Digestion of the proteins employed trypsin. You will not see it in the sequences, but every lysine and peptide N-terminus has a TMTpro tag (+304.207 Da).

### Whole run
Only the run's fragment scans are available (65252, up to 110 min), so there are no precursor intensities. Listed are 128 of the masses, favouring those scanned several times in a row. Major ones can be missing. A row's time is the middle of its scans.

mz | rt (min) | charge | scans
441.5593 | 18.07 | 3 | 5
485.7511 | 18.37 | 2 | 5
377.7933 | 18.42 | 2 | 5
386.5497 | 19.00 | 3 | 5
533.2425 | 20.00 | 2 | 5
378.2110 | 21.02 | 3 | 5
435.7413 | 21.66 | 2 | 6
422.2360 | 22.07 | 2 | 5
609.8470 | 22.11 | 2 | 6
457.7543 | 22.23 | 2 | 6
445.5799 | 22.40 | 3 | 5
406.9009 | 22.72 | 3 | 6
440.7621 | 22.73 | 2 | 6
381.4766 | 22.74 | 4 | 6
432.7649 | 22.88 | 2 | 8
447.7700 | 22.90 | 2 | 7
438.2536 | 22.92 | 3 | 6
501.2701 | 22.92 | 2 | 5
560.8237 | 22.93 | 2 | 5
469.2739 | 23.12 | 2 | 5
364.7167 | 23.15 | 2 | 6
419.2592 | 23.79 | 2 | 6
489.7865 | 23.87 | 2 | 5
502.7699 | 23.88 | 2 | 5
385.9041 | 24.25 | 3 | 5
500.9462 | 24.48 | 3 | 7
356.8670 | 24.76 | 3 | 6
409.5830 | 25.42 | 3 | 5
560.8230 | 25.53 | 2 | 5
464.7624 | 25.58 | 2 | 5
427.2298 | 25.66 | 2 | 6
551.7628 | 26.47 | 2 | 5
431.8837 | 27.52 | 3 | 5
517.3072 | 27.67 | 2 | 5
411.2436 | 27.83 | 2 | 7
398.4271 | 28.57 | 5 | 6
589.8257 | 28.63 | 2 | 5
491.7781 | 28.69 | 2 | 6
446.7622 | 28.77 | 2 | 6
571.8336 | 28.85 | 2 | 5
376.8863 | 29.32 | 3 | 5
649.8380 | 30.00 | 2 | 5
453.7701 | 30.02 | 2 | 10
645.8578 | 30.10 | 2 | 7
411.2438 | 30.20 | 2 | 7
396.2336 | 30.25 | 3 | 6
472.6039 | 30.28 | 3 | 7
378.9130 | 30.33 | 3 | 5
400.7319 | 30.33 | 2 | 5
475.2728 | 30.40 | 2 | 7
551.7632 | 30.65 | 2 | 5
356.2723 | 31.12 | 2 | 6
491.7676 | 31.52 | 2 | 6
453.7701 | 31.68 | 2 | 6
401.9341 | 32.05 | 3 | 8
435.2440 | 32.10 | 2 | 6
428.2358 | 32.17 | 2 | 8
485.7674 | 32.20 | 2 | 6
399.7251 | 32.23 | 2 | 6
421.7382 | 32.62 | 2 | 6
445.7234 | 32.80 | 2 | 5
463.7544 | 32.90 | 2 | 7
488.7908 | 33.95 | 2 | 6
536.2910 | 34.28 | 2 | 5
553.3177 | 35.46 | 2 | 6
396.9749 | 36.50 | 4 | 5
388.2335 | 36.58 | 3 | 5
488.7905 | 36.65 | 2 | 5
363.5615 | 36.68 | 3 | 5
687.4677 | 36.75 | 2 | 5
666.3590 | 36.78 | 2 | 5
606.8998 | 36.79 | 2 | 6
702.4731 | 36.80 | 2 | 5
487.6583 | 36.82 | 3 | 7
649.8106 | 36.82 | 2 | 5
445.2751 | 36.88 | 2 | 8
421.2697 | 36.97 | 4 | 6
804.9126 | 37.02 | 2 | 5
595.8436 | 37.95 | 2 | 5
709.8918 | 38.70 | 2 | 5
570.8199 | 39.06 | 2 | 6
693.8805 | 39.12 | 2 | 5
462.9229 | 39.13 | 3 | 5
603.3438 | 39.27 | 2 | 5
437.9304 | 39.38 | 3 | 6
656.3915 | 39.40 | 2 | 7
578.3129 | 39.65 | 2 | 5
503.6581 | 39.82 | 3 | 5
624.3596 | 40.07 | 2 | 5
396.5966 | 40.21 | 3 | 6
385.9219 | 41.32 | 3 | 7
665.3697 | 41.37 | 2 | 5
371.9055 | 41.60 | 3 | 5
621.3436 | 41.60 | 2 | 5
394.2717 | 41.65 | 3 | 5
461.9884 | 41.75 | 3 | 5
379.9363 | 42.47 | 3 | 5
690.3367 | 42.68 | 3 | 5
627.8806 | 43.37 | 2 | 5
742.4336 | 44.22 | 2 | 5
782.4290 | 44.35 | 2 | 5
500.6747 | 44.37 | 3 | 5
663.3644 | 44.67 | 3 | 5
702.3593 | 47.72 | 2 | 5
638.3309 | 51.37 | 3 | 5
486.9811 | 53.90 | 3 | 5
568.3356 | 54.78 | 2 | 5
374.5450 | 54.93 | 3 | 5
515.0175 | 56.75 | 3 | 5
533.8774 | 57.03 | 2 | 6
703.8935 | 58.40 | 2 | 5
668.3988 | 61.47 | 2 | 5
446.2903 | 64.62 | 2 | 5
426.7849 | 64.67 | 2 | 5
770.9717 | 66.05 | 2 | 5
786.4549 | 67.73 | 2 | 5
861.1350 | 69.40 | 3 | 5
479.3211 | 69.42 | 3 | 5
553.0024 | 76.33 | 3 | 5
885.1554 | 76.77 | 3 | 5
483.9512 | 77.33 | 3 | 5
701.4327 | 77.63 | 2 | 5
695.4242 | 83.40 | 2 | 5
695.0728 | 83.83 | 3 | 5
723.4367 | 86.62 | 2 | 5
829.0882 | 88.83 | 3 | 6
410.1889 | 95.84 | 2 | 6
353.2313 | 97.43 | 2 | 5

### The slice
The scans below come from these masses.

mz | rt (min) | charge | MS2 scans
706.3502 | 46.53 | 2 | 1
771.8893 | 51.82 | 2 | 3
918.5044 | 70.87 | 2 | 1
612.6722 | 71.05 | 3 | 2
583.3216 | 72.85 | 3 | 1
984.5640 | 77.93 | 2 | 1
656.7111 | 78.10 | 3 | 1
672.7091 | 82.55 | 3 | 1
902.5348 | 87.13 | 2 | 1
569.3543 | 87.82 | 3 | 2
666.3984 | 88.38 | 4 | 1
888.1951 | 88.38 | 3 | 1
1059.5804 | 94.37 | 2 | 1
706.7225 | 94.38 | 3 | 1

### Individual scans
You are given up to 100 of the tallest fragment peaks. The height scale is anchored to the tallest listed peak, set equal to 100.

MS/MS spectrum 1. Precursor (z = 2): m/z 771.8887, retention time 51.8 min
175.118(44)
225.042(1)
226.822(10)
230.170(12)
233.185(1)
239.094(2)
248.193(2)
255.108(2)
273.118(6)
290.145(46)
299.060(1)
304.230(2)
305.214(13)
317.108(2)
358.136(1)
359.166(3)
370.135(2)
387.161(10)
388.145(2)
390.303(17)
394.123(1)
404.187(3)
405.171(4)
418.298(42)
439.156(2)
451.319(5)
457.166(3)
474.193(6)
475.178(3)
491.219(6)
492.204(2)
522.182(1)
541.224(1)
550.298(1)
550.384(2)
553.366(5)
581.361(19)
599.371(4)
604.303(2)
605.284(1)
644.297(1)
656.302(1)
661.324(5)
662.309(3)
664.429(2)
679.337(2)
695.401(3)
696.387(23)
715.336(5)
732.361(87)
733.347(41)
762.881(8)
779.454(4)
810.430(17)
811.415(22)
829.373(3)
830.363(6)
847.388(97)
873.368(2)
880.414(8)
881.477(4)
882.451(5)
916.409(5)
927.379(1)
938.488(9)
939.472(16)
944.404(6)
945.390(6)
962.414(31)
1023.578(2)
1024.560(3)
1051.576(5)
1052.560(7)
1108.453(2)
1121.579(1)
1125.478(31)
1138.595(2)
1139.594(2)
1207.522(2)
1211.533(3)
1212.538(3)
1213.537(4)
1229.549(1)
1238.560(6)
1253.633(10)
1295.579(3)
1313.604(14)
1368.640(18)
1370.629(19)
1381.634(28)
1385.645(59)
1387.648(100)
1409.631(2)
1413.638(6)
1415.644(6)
Identified fragments: 175.118 [y1], 290.145 [y2], 404.187 [y3], 491.219 [y4], 604.303 [y5], 661.324 [y6], 732.361 [y7], 847.388 [y8], 962.414 [y9], 1125.478 [y10], 418.298 [b1], 581.361 [b2], 696.387 [b3], 811.415 [b4], 882.451 [b5], 939.472 [b6], 1052.560 [b7], 1139.594 [b8], 1253.633 [b9], 273.118 [y2-NH3], 387.161 [y3-NH3], 474.193 [y4-NH3], 644.297 [y6-NH3], 715.336 [y7-NH3], 829.373 [y8-H2O], 830.363 [y8-NH3], 944.404 [y9-H2O], 945.390 [y9-NH3], 1108.453 [y10-NH3], 1121.579 [b8-H2O], 390.303 [a1], 553.366 [a2], 1024.560 [a7], 762.881 [p-H2O^2], 317.108 [internal SND], 394.123 [internal YN[+0.9840]D], 305.214 [cleaved tag]
Top hit: LYN[+0.9840]DAGISNDR
Reliability: 99%
Other possibilities: nothing close

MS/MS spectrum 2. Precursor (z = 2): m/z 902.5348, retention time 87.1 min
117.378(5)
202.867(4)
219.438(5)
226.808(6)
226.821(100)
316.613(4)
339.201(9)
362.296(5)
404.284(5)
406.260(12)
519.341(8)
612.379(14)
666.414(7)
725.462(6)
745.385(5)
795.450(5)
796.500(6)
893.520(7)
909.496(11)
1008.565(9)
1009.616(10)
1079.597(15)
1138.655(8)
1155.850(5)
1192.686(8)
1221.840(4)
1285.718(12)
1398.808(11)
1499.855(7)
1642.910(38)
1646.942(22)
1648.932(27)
Identified fragments: 612.379 [y5], 725.462 [y6], 796.500 [y7], 1009.616 [y9], 1138.655 [y10], 1285.718 [y11], 1398.808 [y12], 406.260 [b1], 519.341 [b2], 666.414 [b3], 795.450 [b4], 909.496 [b5], 1008.565 [b6], 1079.597 [b7], 1192.686 [b8], 893.520 [p-H2O^2], 339.201 [internal PLQ]
Top hit: TIFENVALPLQVR
Reliability: 99%
Other possibilities: nothing close

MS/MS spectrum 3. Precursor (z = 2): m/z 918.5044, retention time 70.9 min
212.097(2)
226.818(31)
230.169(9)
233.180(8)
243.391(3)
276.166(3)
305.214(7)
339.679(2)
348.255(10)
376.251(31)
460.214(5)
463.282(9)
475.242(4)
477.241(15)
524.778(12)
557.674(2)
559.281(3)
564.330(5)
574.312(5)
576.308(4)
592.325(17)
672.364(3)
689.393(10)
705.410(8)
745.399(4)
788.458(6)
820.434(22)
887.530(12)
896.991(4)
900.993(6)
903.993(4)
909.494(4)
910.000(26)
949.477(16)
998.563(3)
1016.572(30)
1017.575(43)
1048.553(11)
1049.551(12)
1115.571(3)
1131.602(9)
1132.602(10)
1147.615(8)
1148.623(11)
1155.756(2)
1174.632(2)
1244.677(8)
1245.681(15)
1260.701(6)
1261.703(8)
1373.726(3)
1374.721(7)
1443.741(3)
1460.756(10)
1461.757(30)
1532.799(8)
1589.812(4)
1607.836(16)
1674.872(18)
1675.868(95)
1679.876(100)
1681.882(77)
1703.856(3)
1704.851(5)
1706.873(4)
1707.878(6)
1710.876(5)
Identified fragments: 276.166 [y2], 477.241 [y5], 576.308 [y6], 689.393 [y7], 788.458 [y8], 887.530 [y9], 1016.572 [y10], 1131.602 [y11], 1244.677 [y12], 1373.726 [y13], 1460.756 [y14], 376.251 [b1], 463.282 [b2], 592.325 [b3], 705.410 [b4], 820.434 [b5], 949.477 [b6], 1048.553 [b7], 1147.615 [b8], 1260.701 [b9], 460.214 [y5-NH3], 559.281 [y6-NH3], 672.364 [y7-NH3], 998.563 [y10-H2O], 1443.741 [y14-NH3], 574.312 [b3-H2O], 348.255 [a1], 564.330 [a3], 909.494 [p-H2O^2], 305.214 [cleaved tag], 1049.551 [b7 isotope], 1132.602 [y11 isotope], 1148.623 [b8 isotope], 1261.703 [b9 isotope]
Top hit: ASEIDEVVLVGGSTR
Reliability: 99%
Other possibilities: nothing close

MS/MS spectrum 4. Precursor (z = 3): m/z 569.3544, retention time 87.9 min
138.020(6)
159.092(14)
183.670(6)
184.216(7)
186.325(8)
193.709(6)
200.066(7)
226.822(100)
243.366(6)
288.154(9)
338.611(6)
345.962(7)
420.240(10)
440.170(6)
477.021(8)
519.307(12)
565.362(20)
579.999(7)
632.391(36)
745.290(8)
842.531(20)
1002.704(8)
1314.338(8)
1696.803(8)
Identified fragments: 565.362 [y2], 420.240 [b1], 519.307 [b2], 632.391 [b3], 842.531 [b5], 159.092 [imm W]
Top hit: DVLPLWLNK
Reliability: 99%
Other possibilities: nothing close

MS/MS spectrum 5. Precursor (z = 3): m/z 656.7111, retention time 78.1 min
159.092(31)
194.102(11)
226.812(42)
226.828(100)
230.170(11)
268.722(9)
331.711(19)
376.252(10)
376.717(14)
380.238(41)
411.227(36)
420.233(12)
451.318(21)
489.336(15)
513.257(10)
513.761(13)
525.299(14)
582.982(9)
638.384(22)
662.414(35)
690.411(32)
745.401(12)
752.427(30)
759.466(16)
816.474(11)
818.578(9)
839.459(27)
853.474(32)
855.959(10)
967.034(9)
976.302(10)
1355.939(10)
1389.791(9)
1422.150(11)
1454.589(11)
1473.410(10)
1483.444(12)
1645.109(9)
Identified fragments: 451.318 [y1], 662.414 [y4], 331.711 [y4^2], 759.466 [y5], 380.238 [y5^2], 690.411 [b4], 853.474 [b5], 159.092 [imm W]
Top hit: GNTLYWIGPPGGK
Reliability: 99%
Other possibilities: nothing close

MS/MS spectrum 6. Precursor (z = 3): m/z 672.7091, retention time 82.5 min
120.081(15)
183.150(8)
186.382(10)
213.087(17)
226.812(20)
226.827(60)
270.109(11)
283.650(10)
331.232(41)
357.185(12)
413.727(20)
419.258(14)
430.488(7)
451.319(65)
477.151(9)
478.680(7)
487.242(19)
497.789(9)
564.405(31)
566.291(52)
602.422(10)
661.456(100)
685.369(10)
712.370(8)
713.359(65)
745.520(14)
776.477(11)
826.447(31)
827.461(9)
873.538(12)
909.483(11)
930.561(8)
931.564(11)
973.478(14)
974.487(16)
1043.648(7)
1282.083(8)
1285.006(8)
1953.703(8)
Identified fragments: 451.319 [y1], 564.405 [y2], 661.456 [y3], 331.232 [y3^2], 776.477 [y4], 873.538 [y5], 930.561 [y6], 1043.648 [y7], 419.258 [b1], 566.291 [b2], 713.359 [b3], 826.447 [b4], 973.478 [b5], 909.483 [b5-CH4SO], 685.369 [a3], 213.087 [internal PD], 270.109 [internal GPD], 120.081 [imm F], 974.487 [b5 isotope]
Top hit: NM[+15.9949]FLM[+15.9949]LGPDPLK
Reliability: 99%
Other possibilities: nothing close

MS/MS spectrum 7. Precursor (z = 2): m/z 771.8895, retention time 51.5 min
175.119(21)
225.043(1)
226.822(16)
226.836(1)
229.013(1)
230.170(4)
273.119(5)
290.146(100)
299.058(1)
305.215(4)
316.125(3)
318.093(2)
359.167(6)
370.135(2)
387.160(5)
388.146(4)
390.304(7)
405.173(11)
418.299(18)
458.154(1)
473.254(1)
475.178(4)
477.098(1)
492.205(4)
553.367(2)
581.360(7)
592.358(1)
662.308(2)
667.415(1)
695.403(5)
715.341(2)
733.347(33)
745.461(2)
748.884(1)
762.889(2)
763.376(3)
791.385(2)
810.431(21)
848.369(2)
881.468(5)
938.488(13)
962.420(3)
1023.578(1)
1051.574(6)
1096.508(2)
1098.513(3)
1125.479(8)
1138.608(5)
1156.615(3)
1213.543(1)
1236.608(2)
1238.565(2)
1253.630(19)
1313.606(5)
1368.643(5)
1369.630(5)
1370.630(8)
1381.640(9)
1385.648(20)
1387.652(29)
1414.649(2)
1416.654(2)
The same precursor as scan 1 and at about the same time. A modification may sit on another residue here, which would move the fragments between the two sites. Recurring here: scan 1's b1, b2, b9, y1, y2, y9 and y10.
Identified fragments: 175.119 [y1], 290.146 [y2], 405.173 [y3], 492.205 [y4], 662.308 [y6], 733.347 [y7], 848.369 [y8], 962.420 [y9], 1125.479 [y10], 418.299 [b1], 581.360 [b2], 695.403 [b3], 810.431 [b4], 881.468 [b5], 938.488 [b6], 1051.574 [b7], 1138.608 [b8], 1253.630 [b9], 273.119 [y2-NH3], 387.160 [y3-H2O], 388.146 [y3-NH3], 475.178 [y4-NH3], 715.341 [y7-H2O], 1236.608 [b9-NH3], 390.304 [a1], 553.367 [a2], 667.415 [a3], 1023.578 [a7], 762.889 [p-H2O^2], 763.376 [p-NH3^2], 318.093 [internal SN[+0.9840]D], 305.215 [cleaved tag]
Top hit: LYNDAGISN[+0.9840]DR
Reliability: 99%
Other possibilities: nothing close

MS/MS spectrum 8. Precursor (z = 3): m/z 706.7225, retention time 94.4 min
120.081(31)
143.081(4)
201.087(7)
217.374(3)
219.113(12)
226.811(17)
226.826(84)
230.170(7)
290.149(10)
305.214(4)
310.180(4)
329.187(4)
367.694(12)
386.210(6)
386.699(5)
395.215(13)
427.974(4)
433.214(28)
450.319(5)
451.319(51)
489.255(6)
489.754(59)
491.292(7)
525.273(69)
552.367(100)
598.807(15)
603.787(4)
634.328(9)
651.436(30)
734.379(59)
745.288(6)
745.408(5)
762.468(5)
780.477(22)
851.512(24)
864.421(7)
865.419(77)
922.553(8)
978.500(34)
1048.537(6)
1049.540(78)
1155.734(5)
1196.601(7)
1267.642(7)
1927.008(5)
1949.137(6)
Identified fragments: 451.319 [y1], 552.367 [y2], 651.436 [y3], 780.477 [y4], 851.512 [y5], 922.553 [y6], 491.292 [b1], 734.379 [b3], 865.419 [b4], 978.500 [b5], 1049.540 [b6], 1196.601 [b7], 1267.642 [b8], 762.468 [y4-H2O], 143.081 [internal AA], 201.087 [internal AE], 219.113 [internal AF], 290.149 [internal AFA], 120.081 [imm F], 305.214 [cleaved tag]
Top hit: WQDMLAFAAEVTK
Reliability: 99%
Other possibilities: nothing close

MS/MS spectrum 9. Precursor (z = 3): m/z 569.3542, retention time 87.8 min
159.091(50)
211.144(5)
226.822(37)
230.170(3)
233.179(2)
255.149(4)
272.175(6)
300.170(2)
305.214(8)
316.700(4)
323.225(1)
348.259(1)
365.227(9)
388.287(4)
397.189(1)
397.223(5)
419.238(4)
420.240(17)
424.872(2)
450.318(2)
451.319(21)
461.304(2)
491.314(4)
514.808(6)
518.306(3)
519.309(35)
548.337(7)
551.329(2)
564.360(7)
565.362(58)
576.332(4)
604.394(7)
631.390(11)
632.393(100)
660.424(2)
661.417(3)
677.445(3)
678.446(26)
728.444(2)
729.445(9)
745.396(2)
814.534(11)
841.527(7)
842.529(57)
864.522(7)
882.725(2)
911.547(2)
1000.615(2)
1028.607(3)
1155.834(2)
The same precursor as scan 4 and at about the same time. Shared peaks include that scan's b1, b2, b3, b5 and y2.
Identified fragments: 451.319 [y1], 565.362 [y2], 678.446 [y3], 864.522 [y4], 420.240 [b1], 519.309 [b2], 632.393 [b3], 729.445 [b4], 842.529 [b5], 1028.607 [b6], 548.337 [y2-NH3], 661.417 [y3-NH3], 491.314 [a2], 604.394 [a3], 814.534 [a5], 1000.615 [a6], 211.144 [internal LP], 272.175 [internal LW-CO], 300.170 [internal LW], 397.223 [internal PLW], 159.091 [imm W], 305.214 [cleaved tag]
Top hit: DVLPLWLNK
Reliability: 99%
Other possibilities: nothing close

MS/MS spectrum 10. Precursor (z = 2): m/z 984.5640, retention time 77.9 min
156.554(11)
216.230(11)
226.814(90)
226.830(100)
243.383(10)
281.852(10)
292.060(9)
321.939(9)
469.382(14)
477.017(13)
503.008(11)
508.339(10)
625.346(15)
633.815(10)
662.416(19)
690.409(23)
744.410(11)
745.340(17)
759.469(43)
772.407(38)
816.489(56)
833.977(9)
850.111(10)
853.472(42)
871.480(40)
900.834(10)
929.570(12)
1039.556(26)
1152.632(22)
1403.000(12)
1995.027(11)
The same neutral mass as scan 5, at another charge and at about the same time. Shared peaks include that scan's b4, b5, y4 and y5.
Identified fragments: 508.339 [y2], 662.416 [y4], 759.469 [y5], 816.489 [y6], 929.570 [y7], 690.409 [b4], 853.472 [b5], 1039.556 [b6], 1152.632 [b7]
Top hit: GNTLYWIGPPGGK
Reliability: 99%
Other possibilities: nothing close

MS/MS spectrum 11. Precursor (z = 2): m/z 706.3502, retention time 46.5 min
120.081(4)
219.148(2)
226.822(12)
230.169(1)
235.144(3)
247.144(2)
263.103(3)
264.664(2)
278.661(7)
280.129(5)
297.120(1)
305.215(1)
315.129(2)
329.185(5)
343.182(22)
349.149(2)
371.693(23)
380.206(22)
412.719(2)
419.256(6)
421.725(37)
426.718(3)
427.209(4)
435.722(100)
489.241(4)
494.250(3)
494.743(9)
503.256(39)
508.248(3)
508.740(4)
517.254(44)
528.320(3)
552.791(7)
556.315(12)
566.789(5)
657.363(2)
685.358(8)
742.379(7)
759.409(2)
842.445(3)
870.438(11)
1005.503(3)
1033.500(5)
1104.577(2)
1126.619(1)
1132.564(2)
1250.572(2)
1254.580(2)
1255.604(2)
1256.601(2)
Identified fragments: 280.129 [y2], 419.256 [b1], 556.315 [b2], 685.358 [b3], 742.379 [b4], 371.693 [b4^2], 870.438 [b5], 435.722 [b5^2], 1033.500 [b6], 517.254 [b6^2], 1132.564 [b7], 566.789 [b7^2], 263.103 [y2-NH3], 426.718 [b5-H2O^2], 427.209 [b5-NH3^2], 508.248 [b6-H2O^2], 508.740 [b6-NH3^2], 528.320 [a2], 657.363 [a3], 842.445 [a5], 1005.503 [a6], 1104.577 [a7], 219.148 [internal VF-CO], 247.144 [internal VF], 297.120 [internal EGQ-H2O], 315.129 [internal EGQ], 349.149 [internal GQY], 120.081 [imm F], 305.215 [cleaved tag]
Top hit: NHEGQYVFN
Reliability: 99%
Other possibilities: nothing close

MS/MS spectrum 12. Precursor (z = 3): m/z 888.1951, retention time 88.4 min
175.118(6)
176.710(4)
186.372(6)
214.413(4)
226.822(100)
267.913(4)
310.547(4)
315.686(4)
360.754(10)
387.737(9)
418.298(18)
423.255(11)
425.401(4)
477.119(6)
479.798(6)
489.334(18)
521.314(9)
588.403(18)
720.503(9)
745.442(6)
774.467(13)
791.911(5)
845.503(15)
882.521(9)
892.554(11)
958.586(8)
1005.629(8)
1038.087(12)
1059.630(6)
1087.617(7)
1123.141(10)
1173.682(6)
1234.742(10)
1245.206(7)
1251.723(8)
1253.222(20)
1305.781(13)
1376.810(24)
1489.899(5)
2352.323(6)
Identified fragments: 175.118 [y1], 720.503 [y3], 360.754 [y3^2], 892.554 [y5], 1005.629 [y6], 1234.742 [y8], 1305.781 [y9], 1376.810 [y10], 1489.899 [y11], 745.442 [y11^2], 1038.087 [y17^2], 1087.617 [y18^2], 1123.141 [y19^2], 418.298 [b1], 489.334 [b2], 588.403 [b3], 774.467 [b5], 845.503 [b6], 958.586 [b7], 1059.630 [b8], 1173.682 [b9], 882.521 [p-NH3^3]
Top hit: LAVGEALTNIAATQIGDIKR
Reliability: 99%
Other possibilities: nothing close

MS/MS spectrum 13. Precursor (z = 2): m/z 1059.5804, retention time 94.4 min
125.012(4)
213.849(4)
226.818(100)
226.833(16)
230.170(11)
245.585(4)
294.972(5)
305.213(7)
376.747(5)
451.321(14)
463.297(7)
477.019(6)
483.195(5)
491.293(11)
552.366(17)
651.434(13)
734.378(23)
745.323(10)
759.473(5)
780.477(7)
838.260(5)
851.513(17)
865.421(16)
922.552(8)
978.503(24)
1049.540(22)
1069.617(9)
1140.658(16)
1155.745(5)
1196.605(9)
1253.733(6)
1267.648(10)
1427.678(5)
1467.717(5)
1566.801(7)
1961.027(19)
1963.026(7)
The same neutral mass as scan 8, at another charge and at about the same time. Recurring here: that scan's b7, b8, y1, y2, y3, y4, y5 and y6.
Identified fragments: 451.321 [y1], 552.366 [y2], 651.434 [y3], 780.477 [y4], 851.513 [y5], 922.552 [y6], 1069.617 [y7], 1140.658 [y8], 1253.733 [y9], 491.293 [b1], 734.378 [b3], 865.421 [b4], 978.503 [b5], 1049.540 [b6], 1196.605 [b7], 1267.648 [b8], 1467.717 [b10], 1566.801 [b11], 463.297 [a1], 305.213 [cleaved tag]
Top hit: WQDMLAFAAEVTK
Reliability: 99%
Other possibilities: nothing close

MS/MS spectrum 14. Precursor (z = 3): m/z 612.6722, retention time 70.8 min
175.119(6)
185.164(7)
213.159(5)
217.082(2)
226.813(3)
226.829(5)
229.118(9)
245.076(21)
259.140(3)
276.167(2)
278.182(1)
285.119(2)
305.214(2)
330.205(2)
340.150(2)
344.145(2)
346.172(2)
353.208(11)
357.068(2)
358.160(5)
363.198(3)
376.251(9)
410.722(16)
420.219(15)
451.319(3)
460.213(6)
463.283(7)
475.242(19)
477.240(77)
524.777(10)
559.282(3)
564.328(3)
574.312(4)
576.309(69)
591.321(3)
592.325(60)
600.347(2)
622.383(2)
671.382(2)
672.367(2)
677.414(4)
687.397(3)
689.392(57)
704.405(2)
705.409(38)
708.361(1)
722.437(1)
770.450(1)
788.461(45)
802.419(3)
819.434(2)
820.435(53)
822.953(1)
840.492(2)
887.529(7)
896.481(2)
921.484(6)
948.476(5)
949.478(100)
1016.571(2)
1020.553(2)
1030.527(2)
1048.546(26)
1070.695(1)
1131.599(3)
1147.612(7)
Same neutral mass as scan 3, in a different charge state and at about the same time. Recurring here: that scan's y2, y5, y6, y7, y8, y9, y10 and y11.
Identified fragments: 175.119 [y1], 276.167 [y2], 363.198 [y3], 420.219 [y4], 477.240 [y5], 576.309 [y6], 689.392 [y7], 788.461 [y8], 887.529 [y9], 1016.571 [y10], 1131.599 [y11], 376.251 [b1], 463.283 [b2], 592.325 [b3], 705.409 [b4], 820.435 [b5], 949.478 [b6], 1048.546 [b7], 1147.612 [b8], 259.140 [y2-NH3], 346.172 [y3-NH3], 460.213 [y5-NH3], 559.282 [y6-NH3], 671.382 [y7-H2O], 672.367 [y7-NH3], 770.450 [y8-H2O], 574.312 [b3-H2O], 687.397 [b4-H2O], 802.419 [b5-H2O], 1030.527 [b7-H2O], 564.328 [a3], 677.414 [a4], 921.484 [a6], 1020.553 [a7], 185.164 [internal VL-CO], 213.159 [internal VL], 217.082 [internal SE], 229.118 [internal ID], 245.076 [internal DE], 340.150 [internal EID-H2O], 344.145 [internal DEV], 358.160 [internal EID], 305.214 [cleaved tag]
Top hit: ASEIDEVVLVGGSTR
Reliability: 99%
Other possibilities: nothing close

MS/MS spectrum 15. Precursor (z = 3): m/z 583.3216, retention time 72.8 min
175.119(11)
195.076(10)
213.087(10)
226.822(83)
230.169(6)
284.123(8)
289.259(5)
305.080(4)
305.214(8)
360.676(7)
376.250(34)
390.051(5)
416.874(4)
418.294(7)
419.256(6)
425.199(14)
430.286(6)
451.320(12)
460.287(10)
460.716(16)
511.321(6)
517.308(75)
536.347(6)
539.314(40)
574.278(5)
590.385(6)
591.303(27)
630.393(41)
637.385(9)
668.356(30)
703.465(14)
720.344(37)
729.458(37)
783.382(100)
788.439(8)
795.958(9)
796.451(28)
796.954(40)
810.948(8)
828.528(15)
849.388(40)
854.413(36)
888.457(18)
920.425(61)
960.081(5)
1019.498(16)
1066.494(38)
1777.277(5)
Identified fragments: 175.119 [y1], 460.287 [y4], 517.308 [y5], 630.393 [y6], 729.458 [y7], 828.528 [y8], 419.256 [b1], 591.303 [b3], 720.344 [b4], 849.388 [b5], 920.425 [b6], 1019.498 [b7], 574.278 [b3-NH3], 305.214 [cleaved tag]
Top hit: NGDEEAVVLGAITR
Reliability: 99%
Other possibilities: nothing close

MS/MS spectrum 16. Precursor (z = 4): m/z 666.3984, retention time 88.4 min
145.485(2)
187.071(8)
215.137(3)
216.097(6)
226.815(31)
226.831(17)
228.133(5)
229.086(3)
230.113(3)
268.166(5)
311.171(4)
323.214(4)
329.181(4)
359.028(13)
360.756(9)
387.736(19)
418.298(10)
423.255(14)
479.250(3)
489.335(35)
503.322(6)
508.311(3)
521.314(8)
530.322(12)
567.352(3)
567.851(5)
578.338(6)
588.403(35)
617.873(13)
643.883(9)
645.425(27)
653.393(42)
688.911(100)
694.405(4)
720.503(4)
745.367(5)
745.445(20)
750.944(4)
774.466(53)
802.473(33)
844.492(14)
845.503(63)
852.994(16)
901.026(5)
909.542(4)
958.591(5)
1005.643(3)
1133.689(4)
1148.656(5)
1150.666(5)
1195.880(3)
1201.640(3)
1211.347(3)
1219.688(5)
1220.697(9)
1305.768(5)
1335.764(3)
Same neutral mass as scan 12, at another charge and at about the same time. Shared peaks include scan 12's b5, b6, b7, y3, y3^2, y6, y9 and y11^2.
Identified fragments: 720.503 [y3], 360.756 [y3^2], 1005.643 [y6], 503.322 [y6^2], 1133.689 [y7], 567.352 [y7^2], 617.873 [y8^2], 1305.768 [y9], 653.393 [y9^2], 688.911 [y10^2], 745.445 [y11^2], 802.473 [y12^2], 852.994 [y13^2], 909.542 [y14^2], 418.298 [b1], 489.335 [b2], 588.403 [b3], 645.425 [b4], 774.466 [b5], 845.503 [b6], 958.591 [b7], 844.492 [y13-NH3^2], 901.026 [y14-NH3^2], 187.071 [internal GE], 215.137 [internal LT], 216.097 [internal TN], 228.133 [internal NI], 230.113 [internal TQ], 311.171 [internal LTN-H2O], 329.181 [internal LTN]
Top hit: LAVGEALTNIAATQIGDIKR
Reliability: 99%
Other possibilities: nothing close

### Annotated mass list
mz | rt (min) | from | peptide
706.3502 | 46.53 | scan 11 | NHEGQYVFN
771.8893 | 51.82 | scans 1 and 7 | LYNDAGISN[+0.9840]DR
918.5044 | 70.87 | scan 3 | ASEIDEVVLVGGSTR
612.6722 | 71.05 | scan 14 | ASEIDEVVLVGGSTR
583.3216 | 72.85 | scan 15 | NGDEEAVVLGAITR
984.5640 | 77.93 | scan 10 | GNTLYWIGPPGGK
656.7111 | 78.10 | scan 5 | GNTLYWIGPPGGK
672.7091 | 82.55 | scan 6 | NM[+15.9949]FLM[+15.9949]LGPDPLK
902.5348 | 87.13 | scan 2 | TIFENVALPLQVR
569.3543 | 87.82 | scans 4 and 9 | DVLPLWLNK
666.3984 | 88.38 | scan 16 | LAVGEALTNIAATQIGDIKR
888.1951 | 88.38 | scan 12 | LAVGEALTNIAATQIGDIKR
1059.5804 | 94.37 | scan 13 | WQDMLAFAAEVTK
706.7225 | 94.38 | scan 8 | WQDMLAFAAEVTK